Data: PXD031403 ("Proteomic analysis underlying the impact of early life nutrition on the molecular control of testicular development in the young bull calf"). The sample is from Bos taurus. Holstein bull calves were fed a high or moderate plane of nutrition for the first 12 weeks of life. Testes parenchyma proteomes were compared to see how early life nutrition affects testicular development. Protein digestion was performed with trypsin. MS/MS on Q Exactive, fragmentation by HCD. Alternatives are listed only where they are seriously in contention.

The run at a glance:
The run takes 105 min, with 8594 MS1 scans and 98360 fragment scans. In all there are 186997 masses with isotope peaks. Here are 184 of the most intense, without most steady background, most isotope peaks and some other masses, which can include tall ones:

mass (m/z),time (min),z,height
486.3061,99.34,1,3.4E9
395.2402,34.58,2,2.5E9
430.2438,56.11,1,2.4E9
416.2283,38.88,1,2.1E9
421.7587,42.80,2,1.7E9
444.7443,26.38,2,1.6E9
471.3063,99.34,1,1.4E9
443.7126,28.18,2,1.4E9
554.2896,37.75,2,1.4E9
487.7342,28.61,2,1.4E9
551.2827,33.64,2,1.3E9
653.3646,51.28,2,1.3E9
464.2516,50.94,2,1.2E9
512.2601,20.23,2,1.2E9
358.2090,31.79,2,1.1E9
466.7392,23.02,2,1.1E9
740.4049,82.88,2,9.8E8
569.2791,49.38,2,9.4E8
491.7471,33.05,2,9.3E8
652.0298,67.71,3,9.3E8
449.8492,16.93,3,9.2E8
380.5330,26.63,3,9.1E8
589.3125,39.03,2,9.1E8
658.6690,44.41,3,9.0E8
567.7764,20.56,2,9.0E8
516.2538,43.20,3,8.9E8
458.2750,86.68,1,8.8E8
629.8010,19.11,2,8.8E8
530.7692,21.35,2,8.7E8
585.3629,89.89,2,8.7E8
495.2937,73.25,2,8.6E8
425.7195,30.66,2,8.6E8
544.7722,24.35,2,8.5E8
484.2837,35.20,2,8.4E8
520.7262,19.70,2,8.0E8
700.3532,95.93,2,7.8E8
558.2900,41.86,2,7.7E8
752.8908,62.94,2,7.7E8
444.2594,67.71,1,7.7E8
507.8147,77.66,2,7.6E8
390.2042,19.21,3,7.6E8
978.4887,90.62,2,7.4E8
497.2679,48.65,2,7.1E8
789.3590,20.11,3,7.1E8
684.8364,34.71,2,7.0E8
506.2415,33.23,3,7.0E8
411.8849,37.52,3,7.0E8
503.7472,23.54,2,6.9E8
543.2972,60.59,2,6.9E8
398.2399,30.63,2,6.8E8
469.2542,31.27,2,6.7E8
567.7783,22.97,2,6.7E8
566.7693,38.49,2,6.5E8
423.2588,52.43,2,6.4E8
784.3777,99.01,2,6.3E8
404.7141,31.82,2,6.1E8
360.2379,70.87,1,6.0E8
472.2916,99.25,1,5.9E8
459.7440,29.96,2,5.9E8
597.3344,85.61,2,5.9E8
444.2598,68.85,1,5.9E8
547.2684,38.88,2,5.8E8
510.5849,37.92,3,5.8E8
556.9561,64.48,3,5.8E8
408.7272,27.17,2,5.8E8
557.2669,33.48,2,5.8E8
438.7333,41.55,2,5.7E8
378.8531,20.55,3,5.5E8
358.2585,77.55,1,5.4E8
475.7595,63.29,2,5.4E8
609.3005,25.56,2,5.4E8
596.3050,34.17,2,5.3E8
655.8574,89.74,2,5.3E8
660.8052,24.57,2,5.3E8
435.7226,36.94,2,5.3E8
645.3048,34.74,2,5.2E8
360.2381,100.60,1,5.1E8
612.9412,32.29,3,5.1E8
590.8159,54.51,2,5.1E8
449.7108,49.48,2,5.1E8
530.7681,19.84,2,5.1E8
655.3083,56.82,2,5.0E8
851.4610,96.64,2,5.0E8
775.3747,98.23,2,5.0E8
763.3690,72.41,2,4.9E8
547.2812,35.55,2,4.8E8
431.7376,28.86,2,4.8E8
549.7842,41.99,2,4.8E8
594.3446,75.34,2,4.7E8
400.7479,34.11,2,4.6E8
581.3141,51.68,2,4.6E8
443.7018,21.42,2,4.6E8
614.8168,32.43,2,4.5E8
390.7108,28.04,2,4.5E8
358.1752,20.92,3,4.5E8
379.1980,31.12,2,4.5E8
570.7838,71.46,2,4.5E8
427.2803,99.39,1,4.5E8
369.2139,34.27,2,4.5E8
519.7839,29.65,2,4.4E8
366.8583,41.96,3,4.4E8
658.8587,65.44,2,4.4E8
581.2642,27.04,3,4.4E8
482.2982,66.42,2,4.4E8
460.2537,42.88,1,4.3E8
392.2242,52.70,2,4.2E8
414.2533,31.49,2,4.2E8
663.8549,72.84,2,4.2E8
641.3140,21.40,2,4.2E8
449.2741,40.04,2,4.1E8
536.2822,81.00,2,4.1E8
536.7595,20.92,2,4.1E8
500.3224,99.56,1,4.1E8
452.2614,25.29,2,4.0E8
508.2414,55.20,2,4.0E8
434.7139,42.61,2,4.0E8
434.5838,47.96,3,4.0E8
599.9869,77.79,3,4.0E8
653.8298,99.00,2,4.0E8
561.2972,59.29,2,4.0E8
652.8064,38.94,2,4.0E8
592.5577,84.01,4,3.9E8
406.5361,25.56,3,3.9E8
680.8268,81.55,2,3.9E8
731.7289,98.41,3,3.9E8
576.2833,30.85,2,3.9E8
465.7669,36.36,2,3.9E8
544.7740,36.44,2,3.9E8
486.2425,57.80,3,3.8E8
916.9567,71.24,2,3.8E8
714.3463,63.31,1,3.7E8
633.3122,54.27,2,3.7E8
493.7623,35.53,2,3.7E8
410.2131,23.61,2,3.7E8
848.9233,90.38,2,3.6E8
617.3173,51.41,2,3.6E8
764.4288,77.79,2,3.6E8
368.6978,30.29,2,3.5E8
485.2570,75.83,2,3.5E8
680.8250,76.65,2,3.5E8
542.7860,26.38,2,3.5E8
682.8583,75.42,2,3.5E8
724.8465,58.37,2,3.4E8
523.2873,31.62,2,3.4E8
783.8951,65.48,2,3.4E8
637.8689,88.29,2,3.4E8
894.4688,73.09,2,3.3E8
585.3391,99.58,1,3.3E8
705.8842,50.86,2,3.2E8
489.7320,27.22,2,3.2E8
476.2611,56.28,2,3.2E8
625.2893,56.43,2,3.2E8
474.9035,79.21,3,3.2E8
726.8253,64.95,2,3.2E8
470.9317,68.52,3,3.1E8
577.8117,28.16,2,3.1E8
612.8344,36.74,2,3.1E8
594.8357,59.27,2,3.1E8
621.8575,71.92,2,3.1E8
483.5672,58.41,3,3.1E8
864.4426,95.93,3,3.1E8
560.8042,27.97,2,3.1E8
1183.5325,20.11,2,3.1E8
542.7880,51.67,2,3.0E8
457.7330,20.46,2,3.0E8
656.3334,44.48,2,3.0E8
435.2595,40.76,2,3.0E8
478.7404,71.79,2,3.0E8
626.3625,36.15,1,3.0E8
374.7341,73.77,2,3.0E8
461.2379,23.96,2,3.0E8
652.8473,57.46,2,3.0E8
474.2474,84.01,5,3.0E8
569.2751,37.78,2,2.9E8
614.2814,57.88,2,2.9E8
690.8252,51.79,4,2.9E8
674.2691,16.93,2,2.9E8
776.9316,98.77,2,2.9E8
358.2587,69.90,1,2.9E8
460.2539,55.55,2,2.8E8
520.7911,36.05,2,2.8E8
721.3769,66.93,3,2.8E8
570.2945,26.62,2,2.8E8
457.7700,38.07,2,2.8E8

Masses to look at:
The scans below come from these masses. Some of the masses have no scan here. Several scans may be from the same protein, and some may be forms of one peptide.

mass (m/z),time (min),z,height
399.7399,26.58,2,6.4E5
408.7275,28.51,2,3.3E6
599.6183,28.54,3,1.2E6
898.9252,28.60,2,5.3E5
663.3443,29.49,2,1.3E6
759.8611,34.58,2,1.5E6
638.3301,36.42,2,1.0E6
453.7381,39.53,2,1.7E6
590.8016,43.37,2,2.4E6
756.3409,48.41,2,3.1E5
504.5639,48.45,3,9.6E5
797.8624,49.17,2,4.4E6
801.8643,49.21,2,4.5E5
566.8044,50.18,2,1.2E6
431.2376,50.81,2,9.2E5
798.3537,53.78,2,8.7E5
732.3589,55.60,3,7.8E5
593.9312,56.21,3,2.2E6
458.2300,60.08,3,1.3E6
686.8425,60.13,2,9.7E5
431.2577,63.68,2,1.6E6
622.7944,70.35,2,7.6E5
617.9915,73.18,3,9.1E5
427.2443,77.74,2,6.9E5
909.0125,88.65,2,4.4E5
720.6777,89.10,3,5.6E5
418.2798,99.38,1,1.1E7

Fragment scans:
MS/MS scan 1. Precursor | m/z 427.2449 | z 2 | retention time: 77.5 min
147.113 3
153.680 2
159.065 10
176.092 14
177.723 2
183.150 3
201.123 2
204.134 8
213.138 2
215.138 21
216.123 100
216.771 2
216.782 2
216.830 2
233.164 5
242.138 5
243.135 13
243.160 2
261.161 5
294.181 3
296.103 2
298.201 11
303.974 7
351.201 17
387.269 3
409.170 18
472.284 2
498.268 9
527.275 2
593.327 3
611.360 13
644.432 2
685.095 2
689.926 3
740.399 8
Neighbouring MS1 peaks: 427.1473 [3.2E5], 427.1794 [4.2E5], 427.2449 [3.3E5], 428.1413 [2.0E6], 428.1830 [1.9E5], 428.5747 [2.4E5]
Rank 1: LEIFFGK
Conf.: confident
Source protein: Interferon induced protein 35 (IFI35, F6PSX0)
Fragment matches: 147.113 is y1+, 204.134 is y2+, 351.201 is y3+, 498.268 is y4+, 611.360 is y5+, 740.399 is y6+, 243.135 is b2+, 215.138 is a2+

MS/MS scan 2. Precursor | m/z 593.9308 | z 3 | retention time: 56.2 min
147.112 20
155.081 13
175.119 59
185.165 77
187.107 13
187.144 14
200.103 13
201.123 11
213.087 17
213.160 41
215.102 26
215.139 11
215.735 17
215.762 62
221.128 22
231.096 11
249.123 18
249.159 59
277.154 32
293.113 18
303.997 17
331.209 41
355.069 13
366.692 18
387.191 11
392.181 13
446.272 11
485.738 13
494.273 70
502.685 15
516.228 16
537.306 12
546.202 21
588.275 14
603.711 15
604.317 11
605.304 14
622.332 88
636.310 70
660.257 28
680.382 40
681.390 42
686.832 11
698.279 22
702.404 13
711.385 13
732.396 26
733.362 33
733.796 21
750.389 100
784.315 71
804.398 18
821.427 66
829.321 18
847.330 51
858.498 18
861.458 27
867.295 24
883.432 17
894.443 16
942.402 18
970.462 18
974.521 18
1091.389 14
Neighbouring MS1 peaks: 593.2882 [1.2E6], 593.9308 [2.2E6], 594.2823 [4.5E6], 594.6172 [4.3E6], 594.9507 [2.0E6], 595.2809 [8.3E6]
Rank 1: VLTFLDSHC(cam)EC(cam)NER
Conf.: confident
Source protein: Polypeptide N-acetylgalactosaminyltransferase (GALNT2, E1BB48)
Fragment matches: 175.119 is y1+, 867.295 is y6+, 502.685 is y7++, 1091.389 is y8+, 546.202 is y8++, 603.711 is y9++, 660.257 is y10++, 733.796 is y11++, 784.315 is y12++, 213.160 is b2+, 185.165 is a2+
Probably mixed in: VDATEESDLAQQYGVR, 3+, precursor 594.28. Ions: 215.102 is b2+, 331.209 is y3+, 494.273 is y4+, 516.228 is b5+, 622.332 is y5+, 750.389 is y6+, 821.427 is y7+, 847.330 is b8+

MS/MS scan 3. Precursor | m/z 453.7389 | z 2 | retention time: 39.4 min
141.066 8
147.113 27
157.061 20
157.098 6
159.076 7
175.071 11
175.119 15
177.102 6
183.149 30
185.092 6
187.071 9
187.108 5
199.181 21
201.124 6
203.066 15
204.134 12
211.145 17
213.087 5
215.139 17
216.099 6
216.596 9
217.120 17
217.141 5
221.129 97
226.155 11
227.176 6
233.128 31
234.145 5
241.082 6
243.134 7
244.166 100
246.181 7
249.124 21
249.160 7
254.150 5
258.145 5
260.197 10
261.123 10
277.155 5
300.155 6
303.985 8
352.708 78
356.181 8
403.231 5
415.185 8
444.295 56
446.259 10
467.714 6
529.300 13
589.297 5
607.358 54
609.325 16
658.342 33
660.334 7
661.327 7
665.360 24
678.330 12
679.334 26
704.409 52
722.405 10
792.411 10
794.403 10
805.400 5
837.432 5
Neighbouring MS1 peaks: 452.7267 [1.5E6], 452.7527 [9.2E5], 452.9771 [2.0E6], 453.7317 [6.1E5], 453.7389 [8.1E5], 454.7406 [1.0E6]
Rank 1: SDPYGVIR
Conf.: confident
Source protein: Extended synaptotagmin-2 (ESYT2, A0AAA9SS32)
Fragment matches: 175.119 is y1+, 444.295 is y4+, 607.358 is y5+, 704.409 is y6+, 352.708 is y6++, 203.066 is b2+, 175.071 is a2+

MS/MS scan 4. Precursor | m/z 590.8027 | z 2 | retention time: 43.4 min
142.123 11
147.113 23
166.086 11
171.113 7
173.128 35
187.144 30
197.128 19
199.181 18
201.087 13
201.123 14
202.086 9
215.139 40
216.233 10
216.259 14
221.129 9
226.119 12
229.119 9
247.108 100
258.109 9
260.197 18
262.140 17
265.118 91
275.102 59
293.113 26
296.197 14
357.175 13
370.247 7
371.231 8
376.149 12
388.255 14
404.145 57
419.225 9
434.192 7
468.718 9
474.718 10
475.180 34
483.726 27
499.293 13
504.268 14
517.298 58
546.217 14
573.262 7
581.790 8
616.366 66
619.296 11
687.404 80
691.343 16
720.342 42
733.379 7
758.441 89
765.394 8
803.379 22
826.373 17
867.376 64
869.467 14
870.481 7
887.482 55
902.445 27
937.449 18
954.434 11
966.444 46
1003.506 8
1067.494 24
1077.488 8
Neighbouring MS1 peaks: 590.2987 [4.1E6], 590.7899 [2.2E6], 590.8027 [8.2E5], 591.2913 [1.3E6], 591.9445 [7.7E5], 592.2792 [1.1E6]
Rank 1: EYEAAVEQLK as its M+1 isotope
Conf.: fairly confident
Source protein: ATPase family AAA domain-containing protein 3 (ATAD3, A7YWC4)
Fragment matches: 147.113 is y1+, 260.197 is y2+, 388.255 is y3+, 517.298 is y4+, 616.366 is y5+, 687.404 is y6+, 758.441 is y7+, 887.482 is y8+, 293.113 is b2+, 370.247 is y3-H2O+, 371.231 is y3-NH3+, 869.467 is y8-H2O+, 275.102 is b2-H2O+, 404.145 is b3-H2O+, 475.180 is b4-H2O+, 546.217 is b5-H2O+, 265.118 is a2+, 581.790 is precursor-NH3++, 171.113 is int. AV, 201.087 is int. EA, 201.123 is int. VE-CO, 229.119 is int. VE, 258.109 is int. EQ, 357.175 is int. VEQ
Probably mixed in: LTVM(ox)TDLEDK, 2+, precursor 590.79. Ions: 215.139 is b2+, 262.140 is y2+, 504.268 is y4+, 619.296 is y5+, 720.342 is y6+, 867.376 is y7+, 966.444 is y8+, 1067.494 is y9+

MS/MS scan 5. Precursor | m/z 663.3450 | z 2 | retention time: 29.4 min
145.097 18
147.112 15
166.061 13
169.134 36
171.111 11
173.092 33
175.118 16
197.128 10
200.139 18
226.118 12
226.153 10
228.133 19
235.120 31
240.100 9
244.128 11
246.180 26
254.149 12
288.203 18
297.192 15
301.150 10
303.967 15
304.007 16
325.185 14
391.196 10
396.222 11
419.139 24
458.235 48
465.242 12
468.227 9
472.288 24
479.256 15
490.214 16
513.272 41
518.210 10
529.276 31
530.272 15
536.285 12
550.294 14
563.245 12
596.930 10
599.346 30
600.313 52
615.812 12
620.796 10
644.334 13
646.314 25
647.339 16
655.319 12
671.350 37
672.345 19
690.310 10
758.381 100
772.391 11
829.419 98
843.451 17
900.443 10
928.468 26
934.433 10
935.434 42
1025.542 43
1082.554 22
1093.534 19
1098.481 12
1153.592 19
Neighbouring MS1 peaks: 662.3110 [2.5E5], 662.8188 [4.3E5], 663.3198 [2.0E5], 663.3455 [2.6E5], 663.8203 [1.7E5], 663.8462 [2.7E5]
Rank 1: TAAGPVASAAAPGER
Conf.: confident
Source protein: Negative elongation factor complex member B (NELFB, G5E5S2)
Fragment matches: 175.118 is y1+, 458.235 is y4+, 529.276 is y5+, 600.313 is y6+, 671.350 is y7+, 758.381 is y8+, 829.419 is y9+, 928.468 is y10+, 1025.542 is y11+, 513.272 is y11++, 1082.554 is y12+, 1153.592 is y13+, 173.092 is b2+, 244.128 is b3+, 301.150 is b4+, 226.118 is b3-H2O+, 479.256 is b6-H2O+, 550.294 is b7-H2O+, 145.097 is a2+, 169.134 is int. PV-CO, 171.111 is int. VA, 197.128 is int. PV, 254.149 is int. GPV, 325.185 is int. AGPV

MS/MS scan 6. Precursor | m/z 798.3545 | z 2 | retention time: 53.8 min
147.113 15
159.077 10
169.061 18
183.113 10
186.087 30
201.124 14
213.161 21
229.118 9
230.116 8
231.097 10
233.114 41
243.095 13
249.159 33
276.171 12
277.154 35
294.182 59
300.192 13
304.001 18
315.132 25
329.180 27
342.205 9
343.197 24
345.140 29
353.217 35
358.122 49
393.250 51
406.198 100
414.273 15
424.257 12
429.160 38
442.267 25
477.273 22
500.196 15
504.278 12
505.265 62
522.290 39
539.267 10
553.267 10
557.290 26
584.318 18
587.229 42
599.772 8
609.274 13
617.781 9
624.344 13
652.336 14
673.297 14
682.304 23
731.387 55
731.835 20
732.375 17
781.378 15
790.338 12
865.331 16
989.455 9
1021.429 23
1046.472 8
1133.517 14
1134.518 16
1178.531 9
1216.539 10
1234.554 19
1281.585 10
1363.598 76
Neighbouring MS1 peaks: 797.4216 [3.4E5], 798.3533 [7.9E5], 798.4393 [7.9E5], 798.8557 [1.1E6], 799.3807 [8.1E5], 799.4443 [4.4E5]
Rank 1: none found

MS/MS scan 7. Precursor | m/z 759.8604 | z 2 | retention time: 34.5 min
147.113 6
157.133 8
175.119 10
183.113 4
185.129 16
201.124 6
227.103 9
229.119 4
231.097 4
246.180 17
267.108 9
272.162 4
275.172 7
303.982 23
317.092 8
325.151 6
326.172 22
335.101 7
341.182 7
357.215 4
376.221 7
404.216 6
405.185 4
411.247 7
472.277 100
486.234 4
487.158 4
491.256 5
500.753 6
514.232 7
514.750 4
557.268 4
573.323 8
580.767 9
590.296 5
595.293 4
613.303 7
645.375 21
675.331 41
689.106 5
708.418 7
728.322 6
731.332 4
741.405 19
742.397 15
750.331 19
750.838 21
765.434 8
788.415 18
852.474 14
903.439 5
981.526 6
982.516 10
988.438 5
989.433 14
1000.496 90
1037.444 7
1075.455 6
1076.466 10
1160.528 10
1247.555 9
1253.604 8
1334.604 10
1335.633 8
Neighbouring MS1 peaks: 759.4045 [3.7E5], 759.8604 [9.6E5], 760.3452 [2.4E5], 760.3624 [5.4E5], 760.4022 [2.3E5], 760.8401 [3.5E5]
Rank 1: LASSC(cam)PDLPSQTDK
Conf.: confident
Source protein: Syntaxin-17 (STX17, Q5E9Y2)
Fragment matches: 147.113 is y1+, 675.331 is y6+, 788.415 is y7+, 903.439 is y8+, 1000.496 is y9+, 500.753 is y9++, 1160.528 is y10+, 580.767 is y10++, 1247.555 is y11+, 1334.604 is y12+, 185.129 is b2+, 272.162 is b3+, 341.182 is b4-H2O+, 157.133 is a2+, 317.092 is int. SSC(cam)-H2O, 326.172 is int. PDL, 335.101 is int. SSC(cam)

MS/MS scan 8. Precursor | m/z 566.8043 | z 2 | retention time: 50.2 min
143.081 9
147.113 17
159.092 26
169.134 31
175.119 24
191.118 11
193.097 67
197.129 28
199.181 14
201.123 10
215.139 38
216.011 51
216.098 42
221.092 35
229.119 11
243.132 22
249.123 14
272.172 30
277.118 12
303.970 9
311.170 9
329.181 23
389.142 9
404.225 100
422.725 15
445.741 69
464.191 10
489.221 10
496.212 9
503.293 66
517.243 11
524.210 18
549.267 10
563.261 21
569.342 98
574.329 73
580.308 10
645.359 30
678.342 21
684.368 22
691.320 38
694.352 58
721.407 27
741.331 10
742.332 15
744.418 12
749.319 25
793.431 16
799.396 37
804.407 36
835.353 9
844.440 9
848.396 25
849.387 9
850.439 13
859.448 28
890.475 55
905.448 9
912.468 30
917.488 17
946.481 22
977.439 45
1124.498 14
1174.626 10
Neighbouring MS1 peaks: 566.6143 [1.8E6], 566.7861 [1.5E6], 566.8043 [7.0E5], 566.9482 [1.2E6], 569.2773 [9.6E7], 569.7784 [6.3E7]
Rank 1: LEPVNAASFGK
Conf.: confident
Source protein: Regulatory factor X1 (RFX1, E1BP11)
Fragment matches: 147.113 is y1+, 580.308 is y6+, 694.352 is y7+, 890.475 is y9+, 445.741 is y9++, 243.132 is b2+, 678.342 is b7-NH3+, 215.139 is a2+

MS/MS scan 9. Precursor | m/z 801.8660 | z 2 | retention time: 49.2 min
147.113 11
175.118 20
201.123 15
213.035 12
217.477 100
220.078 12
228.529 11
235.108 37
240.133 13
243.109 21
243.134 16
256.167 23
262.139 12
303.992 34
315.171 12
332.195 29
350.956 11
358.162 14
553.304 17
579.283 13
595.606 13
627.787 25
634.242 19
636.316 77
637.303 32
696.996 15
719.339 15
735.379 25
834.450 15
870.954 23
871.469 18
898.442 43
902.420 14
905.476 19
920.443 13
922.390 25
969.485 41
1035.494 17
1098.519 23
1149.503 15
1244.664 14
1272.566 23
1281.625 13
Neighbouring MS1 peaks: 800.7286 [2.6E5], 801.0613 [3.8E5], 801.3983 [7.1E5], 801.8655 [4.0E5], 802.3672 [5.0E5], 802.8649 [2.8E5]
Rank 1: DFNQEAYVGGTM(ox)VR
Conf.: confident
Source protein: Polypeptide N-acetylgalactosaminyltransferase (GALNT2, E1BB48)
Fragment matches: 175.118 is y1+, 579.283 is y5+, 636.316 is y6+, 735.379 is y7+, 898.442 is y8+, 969.485 is y9+, 1098.519 is y10+, 634.242 is b5+, 905.476 is y9-CH4SO+, 235.108 is a2+

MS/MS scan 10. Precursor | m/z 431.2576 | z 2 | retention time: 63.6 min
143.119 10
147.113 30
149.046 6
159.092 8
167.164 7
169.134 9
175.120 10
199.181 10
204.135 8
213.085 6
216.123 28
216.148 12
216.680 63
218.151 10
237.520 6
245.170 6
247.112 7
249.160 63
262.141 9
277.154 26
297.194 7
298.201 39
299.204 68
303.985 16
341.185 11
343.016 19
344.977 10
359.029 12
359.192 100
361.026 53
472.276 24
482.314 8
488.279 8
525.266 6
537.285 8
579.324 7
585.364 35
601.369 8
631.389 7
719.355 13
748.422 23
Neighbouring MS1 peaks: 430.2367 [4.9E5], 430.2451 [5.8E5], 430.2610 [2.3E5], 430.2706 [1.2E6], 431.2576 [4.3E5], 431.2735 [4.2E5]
Rank 1: LYLLPDK
Conf.: confident
Source protein: Extended synaptotagmin-2 (ESYT2, A0AAA9SS32)
Fragment matches: 147.113 is y1+, 262.141 is y2+, 359.192 is y3+, 472.276 is y4+, 585.364 is y5+, 748.422 is y6+, 277.154 is b2+, 341.185 is y3-H2O+, 249.160 is a2+

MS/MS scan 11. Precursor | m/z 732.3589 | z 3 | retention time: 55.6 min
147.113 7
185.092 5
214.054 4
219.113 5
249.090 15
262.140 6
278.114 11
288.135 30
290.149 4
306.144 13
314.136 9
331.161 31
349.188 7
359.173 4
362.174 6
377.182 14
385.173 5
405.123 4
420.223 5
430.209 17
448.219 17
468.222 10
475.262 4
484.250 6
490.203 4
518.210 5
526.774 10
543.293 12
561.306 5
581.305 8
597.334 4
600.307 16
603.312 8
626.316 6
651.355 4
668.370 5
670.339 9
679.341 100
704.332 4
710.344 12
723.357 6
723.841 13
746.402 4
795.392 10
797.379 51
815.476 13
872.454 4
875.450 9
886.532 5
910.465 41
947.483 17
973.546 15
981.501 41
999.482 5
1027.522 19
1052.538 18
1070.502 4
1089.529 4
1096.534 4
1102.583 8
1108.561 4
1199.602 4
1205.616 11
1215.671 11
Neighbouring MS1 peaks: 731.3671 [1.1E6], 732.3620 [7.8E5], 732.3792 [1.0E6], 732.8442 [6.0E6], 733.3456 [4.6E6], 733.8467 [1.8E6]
Rank 1: YNLSQPSEAPPLAVHDEAEK
Conf.: fairly confident
Source protein: Regulatory factor X1 (RFX1, E1BP11)
Fragment matches: 147.113 is y1+, 1108.561 is y10+, 1205.616 is y11+, 603.312 is y11++, 795.392 is y15++, 278.114 is b2+
Probably mixed in: TM(ox)LESAGGLIQTAR, 2+, precursor 732.38. Ions: 249.090 is b2+, 362.174 is b3+, 475.262 is y4+, 815.476 is y8+, 973.546 is y10+, 1102.583 is y11+, 1215.671 is y12+

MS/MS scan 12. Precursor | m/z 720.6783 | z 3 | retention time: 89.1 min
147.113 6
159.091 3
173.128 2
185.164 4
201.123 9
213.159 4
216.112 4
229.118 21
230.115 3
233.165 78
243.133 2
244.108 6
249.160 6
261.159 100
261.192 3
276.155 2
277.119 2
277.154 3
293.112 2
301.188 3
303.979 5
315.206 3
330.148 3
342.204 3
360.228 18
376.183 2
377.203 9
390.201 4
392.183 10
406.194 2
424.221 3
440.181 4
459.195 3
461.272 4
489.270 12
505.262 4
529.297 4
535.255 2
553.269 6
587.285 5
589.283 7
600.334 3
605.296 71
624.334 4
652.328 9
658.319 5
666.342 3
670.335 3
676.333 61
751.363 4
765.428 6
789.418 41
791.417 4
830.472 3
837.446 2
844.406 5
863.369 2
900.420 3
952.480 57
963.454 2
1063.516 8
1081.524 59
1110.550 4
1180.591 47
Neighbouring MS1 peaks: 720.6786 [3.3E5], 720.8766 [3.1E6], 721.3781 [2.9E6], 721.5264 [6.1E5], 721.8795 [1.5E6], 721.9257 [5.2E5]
Rank 1: GWTQWYDLTEDGTRPHVV
Conf.: leaning
Source protein: Extended synaptotagmin-2 (ESYT2, A0AAA9SS32), if the peptide is right
Fragment matches: 765.428 is y7+, 505.262 is y9++, 1110.550 is y10+, 751.363 is y13++, 844.406 is y14++, 244.108 is b2+, 216.112 is a2+, 159.091 is imm(W)

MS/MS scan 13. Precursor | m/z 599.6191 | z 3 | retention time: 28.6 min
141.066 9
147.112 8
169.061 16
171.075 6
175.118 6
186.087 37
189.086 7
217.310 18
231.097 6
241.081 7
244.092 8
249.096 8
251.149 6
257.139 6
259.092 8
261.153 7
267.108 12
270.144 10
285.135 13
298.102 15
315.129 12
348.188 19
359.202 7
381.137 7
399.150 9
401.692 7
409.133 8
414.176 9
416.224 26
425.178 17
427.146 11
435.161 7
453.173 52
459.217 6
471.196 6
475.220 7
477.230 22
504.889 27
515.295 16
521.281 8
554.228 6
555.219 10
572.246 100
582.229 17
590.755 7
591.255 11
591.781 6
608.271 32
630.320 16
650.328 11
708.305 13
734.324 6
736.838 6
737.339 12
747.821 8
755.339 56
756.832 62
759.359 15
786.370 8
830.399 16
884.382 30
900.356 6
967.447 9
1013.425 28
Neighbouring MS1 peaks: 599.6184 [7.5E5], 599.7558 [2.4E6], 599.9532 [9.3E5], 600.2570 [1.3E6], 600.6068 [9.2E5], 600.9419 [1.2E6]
Rank 1: HLAAQESTEAEDVGSPR
Conf.: fairly confident
Source protein: WASH complex subunit 2A (WASHC2A, F1MTG3)
Fragment matches: 175.118 is y1+, 359.202 is y3+, 416.224 is y4+, 515.295 is y5+, 630.320 is y6+, 759.359 is y7+, 830.399 is y8+, 251.149 is b2+, 521.281 is b5+, 650.328 is b6+, 967.447 is b9+, 475.220 is b9-H2O++
Probably mixed in: ANEEFMESNK, 2+, precursor 599.76. Ions: 147.112 is y1+, 186.087 is b2+, 261.153 is y2+, 315.129 is b3+, 348.188 is y3+, 477.230 is y4+, 608.271 is y5+, 755.339 is y6+, 884.382 is y7+, 1013.425 is y8+

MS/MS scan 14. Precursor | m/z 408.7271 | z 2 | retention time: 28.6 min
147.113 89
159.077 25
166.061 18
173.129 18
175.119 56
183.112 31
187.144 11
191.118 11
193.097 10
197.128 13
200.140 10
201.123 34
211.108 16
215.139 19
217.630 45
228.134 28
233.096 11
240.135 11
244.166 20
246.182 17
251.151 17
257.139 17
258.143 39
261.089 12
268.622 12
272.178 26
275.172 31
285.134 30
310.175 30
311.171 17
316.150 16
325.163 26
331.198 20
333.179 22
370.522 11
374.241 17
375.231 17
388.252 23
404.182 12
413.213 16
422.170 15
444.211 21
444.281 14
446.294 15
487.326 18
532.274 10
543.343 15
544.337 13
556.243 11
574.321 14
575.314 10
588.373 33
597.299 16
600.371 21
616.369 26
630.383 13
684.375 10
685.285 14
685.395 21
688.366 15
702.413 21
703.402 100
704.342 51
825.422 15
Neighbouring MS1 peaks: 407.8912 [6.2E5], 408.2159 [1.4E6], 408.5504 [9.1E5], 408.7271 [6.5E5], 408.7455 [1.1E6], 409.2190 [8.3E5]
Rank 1: DASVLPSK
Conf.: fairly confident
Source protein: WASH complex subunit 2A (WASHC2A, F1MTG3)
Fragment matches: 147.113 is y1+, 331.198 is y3+, 444.281 is y4+, 272.178 is y5++, 630.383 is y6+, 159.077 is a2+

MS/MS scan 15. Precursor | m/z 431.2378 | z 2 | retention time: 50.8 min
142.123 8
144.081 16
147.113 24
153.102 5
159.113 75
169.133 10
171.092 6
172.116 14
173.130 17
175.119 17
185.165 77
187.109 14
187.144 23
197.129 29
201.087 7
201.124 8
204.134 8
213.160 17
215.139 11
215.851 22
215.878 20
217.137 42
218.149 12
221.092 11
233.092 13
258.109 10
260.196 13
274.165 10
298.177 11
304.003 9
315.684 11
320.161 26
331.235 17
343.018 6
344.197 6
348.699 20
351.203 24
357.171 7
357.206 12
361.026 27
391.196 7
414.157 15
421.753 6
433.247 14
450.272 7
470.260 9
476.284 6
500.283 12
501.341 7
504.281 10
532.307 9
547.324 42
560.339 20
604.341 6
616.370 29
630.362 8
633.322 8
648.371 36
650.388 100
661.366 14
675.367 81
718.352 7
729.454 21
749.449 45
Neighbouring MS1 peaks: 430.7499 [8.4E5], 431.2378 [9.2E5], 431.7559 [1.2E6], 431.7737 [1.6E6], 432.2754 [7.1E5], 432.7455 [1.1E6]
Rank 1: VSAIASEGK
Conf.: doubtful
Source protein: Negative elongation factor complex member B (NELFB, G5E5S2), if the peptide is right
Fragment matches: 147.113 is y1+, 204.134 is y2+, 675.367 is y7+, 187.109 is b2+, 159.113 is a2+

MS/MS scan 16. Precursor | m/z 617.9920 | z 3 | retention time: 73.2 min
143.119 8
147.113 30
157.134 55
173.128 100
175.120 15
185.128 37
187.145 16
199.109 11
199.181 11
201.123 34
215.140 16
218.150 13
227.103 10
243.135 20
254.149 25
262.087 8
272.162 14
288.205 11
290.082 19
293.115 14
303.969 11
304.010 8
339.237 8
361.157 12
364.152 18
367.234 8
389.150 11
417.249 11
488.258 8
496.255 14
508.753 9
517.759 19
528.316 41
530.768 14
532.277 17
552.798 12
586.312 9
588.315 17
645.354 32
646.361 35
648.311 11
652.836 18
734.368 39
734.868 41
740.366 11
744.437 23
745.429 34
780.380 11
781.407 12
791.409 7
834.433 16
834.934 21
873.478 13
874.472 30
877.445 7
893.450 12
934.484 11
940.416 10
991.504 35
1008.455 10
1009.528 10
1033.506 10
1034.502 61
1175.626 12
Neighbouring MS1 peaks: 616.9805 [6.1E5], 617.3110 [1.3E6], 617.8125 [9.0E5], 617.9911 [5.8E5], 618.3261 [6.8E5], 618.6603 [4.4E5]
Rank 1: ALSIYEALGGPHDPNVAK
Conf.: confident
Source protein: Kinesin light chain 3 (KLC3, Q2TBQ9)
Fragment matches: 147.113 is y1+, 218.150 is y2+, 528.316 is y5+, 877.445 is y8+, 934.484 is y9+, 991.504 is y10+, 496.255 is y10++, 552.798 is y11++, 1175.626 is y12+, 588.315 is y12++, 652.836 is y13++, 734.368 is y14++, 834.433 is y16++, 185.128 is b2+, 272.162 is b3+, 201.123 is y2-NH3+, 254.149 is b3-H2O+, 367.234 is b4-H2O+, 157.134 is a2+, 364.152 is int. YEA, 734.868 is y14++ isotope, 834.934 is y16++ isotope
Probably mixed in: SIC(cam)EVLDLER, 2+, precursor 617.31. Ions: 175.120 is y1+, 361.157 is b3+, 417.249 is y3+, 532.277 is y4+, 1033.506 is y8+

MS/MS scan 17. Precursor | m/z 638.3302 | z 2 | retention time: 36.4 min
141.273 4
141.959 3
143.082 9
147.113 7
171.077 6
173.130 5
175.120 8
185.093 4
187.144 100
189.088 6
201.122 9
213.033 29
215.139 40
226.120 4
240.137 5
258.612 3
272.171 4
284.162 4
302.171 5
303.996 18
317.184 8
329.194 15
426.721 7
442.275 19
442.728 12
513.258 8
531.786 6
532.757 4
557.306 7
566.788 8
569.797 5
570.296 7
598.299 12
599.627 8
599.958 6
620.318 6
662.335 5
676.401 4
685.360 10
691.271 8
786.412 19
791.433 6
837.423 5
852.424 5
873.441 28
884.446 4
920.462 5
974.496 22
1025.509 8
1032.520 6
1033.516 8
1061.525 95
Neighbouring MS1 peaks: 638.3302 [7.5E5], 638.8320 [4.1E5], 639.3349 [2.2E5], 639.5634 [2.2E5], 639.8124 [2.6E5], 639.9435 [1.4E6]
Rank 1: TLSTSTQDLGPR
Conf.: confident
Source protein: Kinesin light chain 3 (KLC3, Q2TBQ9)
Fragment matches: 175.120 is y1+, 272.171 is y2+, 329.194 is y3+, 442.275 is y4+, 557.306 is y5+, 685.360 is y6+, 786.412 is y7+, 873.441 is y8+, 974.496 is y9+, 1061.525 is y10+, 215.139 is b2+, 302.171 is b3+, 284.162 is b3-H2O+, 187.144 is a2+, 171.077 is int. ST-H2O, 173.130 is int. LS-CO, 189.088 is int. ST, 201.122 is int. LS

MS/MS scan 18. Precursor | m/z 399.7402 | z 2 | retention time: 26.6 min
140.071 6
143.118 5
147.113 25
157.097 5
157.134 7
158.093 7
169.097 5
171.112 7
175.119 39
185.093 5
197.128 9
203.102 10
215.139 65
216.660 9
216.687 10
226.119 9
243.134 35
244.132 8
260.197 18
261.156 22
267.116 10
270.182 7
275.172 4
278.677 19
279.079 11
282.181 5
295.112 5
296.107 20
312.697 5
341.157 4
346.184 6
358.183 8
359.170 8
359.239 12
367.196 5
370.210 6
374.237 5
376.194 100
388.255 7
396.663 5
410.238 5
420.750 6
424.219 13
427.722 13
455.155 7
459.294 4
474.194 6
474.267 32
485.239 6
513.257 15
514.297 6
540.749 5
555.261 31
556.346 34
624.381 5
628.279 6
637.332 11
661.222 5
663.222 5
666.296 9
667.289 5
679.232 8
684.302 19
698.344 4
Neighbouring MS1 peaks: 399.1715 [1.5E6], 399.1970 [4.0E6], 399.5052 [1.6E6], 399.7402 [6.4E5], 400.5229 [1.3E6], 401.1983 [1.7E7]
Rank 1: LEPAIQK
Conf.: fairly confident
Source protein: Syntaxin-17 (STX17, Q5E9Y2)
Fragment matches: 147.113 is y1+, 275.172 is y2+, 388.255 is y3+, 459.294 is y4+, 556.346 is y5+, 278.677 is y5++, 243.134 is b2+, 215.139 is a2+, 282.181 is int. PAI, 410.238 is int. PAIQ

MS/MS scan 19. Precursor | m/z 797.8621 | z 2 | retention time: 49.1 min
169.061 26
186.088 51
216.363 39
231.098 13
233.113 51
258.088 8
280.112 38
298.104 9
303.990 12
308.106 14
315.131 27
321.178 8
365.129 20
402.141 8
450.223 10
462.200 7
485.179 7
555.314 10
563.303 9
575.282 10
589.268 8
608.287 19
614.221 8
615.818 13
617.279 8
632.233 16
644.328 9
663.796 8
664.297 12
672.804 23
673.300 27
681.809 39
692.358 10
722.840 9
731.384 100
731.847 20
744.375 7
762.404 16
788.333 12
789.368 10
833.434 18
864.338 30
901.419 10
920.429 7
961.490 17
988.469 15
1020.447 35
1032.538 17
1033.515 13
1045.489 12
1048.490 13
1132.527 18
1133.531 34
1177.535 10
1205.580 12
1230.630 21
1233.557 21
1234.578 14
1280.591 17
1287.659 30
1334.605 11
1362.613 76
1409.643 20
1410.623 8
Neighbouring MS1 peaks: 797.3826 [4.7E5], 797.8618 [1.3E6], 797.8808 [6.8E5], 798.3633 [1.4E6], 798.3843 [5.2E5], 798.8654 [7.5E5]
Rank 1: GQEFLRPC(cam)GSTEVD
Conf.: confident
Source protein: procollagen-proline 4-dioxygenase (P4HA2, F1MJQ4)
Fragment matches: 233.113 is y2+, 864.338 is y8+, 1020.447 is y9+, 1133.531 is y10+, 1280.591 is y11+, 1409.643 is y12+, 186.088 is b2+, 315.131 is b3+, 462.200 is b4+, 575.282 is b5+, 731.384 is b6+, 988.469 is b8+, 1045.489 is b9+, 1132.527 is b10+, 1233.557 is b11+, 1362.613 is b12+, 681.809 is b12++, 169.061 is b2-NH3+, 298.104 is b3-NH3+, 608.287 is b11-H2O++, 672.804 is b12-H2O++, 673.300 is b12-NH3++, 722.840 is b13-NH3++, 1205.580 is a11+, 231.098 is int. TE, 632.233 is int. PC(cam)GSTE

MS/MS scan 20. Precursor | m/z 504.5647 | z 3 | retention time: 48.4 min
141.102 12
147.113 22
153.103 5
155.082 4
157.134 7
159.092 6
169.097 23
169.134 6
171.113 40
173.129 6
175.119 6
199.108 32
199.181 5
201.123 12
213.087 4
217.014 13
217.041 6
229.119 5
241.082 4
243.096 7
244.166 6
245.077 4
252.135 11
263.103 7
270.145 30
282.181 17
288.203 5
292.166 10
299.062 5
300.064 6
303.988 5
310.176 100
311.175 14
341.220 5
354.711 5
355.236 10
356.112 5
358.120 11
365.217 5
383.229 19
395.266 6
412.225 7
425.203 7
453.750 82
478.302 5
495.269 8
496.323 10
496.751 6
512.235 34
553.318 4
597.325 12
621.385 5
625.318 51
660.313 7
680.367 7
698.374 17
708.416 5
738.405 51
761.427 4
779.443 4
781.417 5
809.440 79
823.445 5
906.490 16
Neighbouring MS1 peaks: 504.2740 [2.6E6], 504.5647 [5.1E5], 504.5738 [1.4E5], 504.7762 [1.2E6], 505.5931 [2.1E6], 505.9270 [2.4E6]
Rank 1: EEDEWDSPHIVR
Conf.: fairly confident
Source protein: procollagen-proline 4-dioxygenase (P4HA2, F1MJQ4)
Fragment matches: 175.119 is y1+, 621.385 is y5+, 708.416 is y6+, 354.711 is y6++, 823.445 is y7+, 412.225 is y7++, 496.751 is y8-NH3++, 241.082 is b2-H2O+, 356.112 is b3-H2O+, 159.092 is imm(W)
Probably mixed in: TPALISDYK, 2+, precursor 504.27. Ions: 147.113 is y1+, 199.108 is b2+, 270.145 is b3+, 310.176 is y2+, 383.229 is b4+, 425.203 is y3+, 512.235 is y4+, 625.318 is y5+, 698.374 is b7+, 738.405 is y6+, 809.440 is y7+, 906.490 is y8+

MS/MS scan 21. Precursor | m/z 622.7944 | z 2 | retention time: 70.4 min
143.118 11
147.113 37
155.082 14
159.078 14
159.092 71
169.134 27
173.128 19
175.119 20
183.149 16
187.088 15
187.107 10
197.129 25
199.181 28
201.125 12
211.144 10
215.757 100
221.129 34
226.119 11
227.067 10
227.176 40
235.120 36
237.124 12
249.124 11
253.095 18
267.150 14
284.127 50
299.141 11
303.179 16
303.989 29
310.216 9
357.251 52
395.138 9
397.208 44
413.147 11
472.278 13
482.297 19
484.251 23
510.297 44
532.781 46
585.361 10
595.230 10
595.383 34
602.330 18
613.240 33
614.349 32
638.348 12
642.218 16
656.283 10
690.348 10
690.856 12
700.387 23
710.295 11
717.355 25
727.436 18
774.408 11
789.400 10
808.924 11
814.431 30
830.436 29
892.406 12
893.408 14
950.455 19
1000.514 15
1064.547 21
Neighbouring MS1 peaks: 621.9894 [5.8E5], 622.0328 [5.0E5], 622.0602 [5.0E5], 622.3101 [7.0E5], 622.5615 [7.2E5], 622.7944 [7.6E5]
Rank 1: EDWNDIDPIK
Conf.: confident
Source protein: Polypeptide N-acetylgalactosaminyltransferase (GALNT2, E1BB48)
Fragment matches: 147.113 is y1+, 357.251 is y3+, 472.278 is y4+, 585.361 is y5+, 700.387 is y6+, 814.431 is y7+, 1000.514 is y8+, 227.067 is b2-H2O+, 413.147 is b3-H2O+, 642.218 is b5-H2O+, 159.092 is imm(W)

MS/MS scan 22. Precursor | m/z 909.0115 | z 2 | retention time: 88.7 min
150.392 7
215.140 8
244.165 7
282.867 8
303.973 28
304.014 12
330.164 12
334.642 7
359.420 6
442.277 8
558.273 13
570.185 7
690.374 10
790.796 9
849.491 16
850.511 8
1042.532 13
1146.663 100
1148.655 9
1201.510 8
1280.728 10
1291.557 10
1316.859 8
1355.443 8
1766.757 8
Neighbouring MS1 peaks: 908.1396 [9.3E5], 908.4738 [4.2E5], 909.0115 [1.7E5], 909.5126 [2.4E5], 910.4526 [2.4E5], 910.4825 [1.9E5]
Rank 1: VETLDIPLSPNPVPVAR
Conf.: fairly confident
Source protein: Immunoglobulin superfamily member 23 (PVR, A0AAA9T1Y2)
Fragment matches: 442.277 is y4+, 849.491 is y8+, 1146.663 is y11+, 330.164 is b3+, 558.273 is b5+, 215.140 is int. TL

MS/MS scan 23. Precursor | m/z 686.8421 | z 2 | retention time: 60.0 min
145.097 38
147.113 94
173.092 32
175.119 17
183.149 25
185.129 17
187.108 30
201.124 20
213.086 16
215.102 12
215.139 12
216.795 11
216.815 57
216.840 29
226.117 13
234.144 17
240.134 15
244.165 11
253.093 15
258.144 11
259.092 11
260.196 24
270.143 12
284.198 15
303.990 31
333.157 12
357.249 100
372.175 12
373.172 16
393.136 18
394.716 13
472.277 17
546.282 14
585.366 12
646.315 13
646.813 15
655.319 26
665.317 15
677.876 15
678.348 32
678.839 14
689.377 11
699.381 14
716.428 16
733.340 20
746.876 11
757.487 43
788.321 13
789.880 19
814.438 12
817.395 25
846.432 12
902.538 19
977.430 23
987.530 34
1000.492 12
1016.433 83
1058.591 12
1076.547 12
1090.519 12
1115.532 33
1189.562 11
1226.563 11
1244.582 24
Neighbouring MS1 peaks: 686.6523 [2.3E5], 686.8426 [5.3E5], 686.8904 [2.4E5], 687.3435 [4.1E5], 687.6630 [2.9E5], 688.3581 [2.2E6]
Compared with scan 21, this peptide measures about 128.10 Da heavier. The peaks in common include that scan's y1+, y3+, y4+, y5+ and y7+.
Rank 1: KEDWNDIDPIK
Conf.: confident
Source protein: Polypeptide N-acetylgalactosaminyltransferase (GALNT2, E1BB48)
Fragment matches: 147.113 is y1+, 260.196 is y2+, 357.249 is y3+, 472.277 is y4+, 585.366 is y5+, 814.438 is y7+, 1115.532 is y9+, 1244.582 is y10+, 258.144 is b2+, 373.172 is b3+, 788.321 is b6+, 1016.433 is b8+, 1226.563 is b10+, 240.134 is b2-H2O+

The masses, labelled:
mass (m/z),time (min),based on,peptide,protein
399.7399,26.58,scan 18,LEPAIQK,STX17
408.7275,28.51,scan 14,DASVLPSK,WASHC2A
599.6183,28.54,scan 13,HLAAQESTEAEDVGSPR,WASHC2A
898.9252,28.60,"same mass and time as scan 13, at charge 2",HLAAQESTEAEDVGSPR,WASHC2A
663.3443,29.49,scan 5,TAAGPVASAAAPGER,NELFB
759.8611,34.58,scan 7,LASSC(cam)PDLPSQTDK,STX17
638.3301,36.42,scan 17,TLSTSTQDLGPR,KLC3
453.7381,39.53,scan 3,SDPYGVIR,ESYT2
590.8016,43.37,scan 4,EYEAAVEQLK as its M+1 isotope,ATAD3
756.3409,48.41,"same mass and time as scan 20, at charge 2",EEDEWDSPHIVR,P4HA2
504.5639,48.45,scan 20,EEDEWDSPHIVR,P4HA2
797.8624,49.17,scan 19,GQEFLRPC(cam)GSTEVD,P4HA2
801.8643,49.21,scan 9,DFNQEAYVGGTM(ox)VR,GALNT2
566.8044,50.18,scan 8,LEPVNAASFGK,RFX1
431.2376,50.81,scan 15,VSAIASEGK (only a guess),"NELFB, if the peptide is right"
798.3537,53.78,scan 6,not assigned,-
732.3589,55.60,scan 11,YNLSQPSEAPPLAVHDEAEK,RFX1
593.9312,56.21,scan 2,VLTFLDSHC(cam)EC(cam)NER,GALNT2
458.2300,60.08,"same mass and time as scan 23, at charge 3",KEDWNDIDPIK,GALNT2
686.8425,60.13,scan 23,KEDWNDIDPIK,GALNT2
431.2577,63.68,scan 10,LYLLPDK,ESYT2
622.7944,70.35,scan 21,EDWNDIDPIK,GALNT2
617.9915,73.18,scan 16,ALSIYEALGGPHDPNVAK,KLC3
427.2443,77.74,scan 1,LEIFFGK,IFI35
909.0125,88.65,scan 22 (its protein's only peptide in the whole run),VETLDIPLSPNPVPVAR,PVR (rests on one peptide)
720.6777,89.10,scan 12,GWTQWYDLTEDGTRPHVV (uncertain),"ESYT2, if the peptide is right"
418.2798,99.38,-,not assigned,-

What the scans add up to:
- Scans 2, 9, 21 and 23: 4 peptides of Polypeptide N-acetylgalactosaminyltransferase (GALNT2, E1BB48). These scans cover residues 42-52, 80-93 and 219-232 of its 553 residues.
- Scans 3 and 10: 2 peptides of Extended synaptotagmin-2 (ESYT2, A0AAA9SS32). These scans cover residues 395-402 and 835-841 of its 929 residues. Scan 12 may belong here too.
- Scans 7 and 18: 2 peptides of Syntaxin-17 (STX17, Q5E9Y2). These scans cover residues 13-19 and 286-299 of its 302 residues.
- Scans 8 and 11: 2 peptides of Regulatory factor X1 (RFX1, E1BP11). These scans cover residues 529-539 and 698-717 of its 1014 residues.
- Scans 13 and 14: 2 peptides of WASH complex subunit 2A (WASHC2A, F1MTG3). These scans cover residues 556-563 and 1044-1060 of its 1333 residues.
- Scans 16 and 17: 2 peptides of Kinesin light chain 3 (KLC3, Q2TBQ9). These scans cover residues 359-376 and 494-505 of its 505 residues.
- Scans 19 and 20: 2 peptides of procollagen-proline 4-dioxygenase (P4HA2, F1MJQ4). These scans cover residues 340-351 and 531-544 of its 544 residues.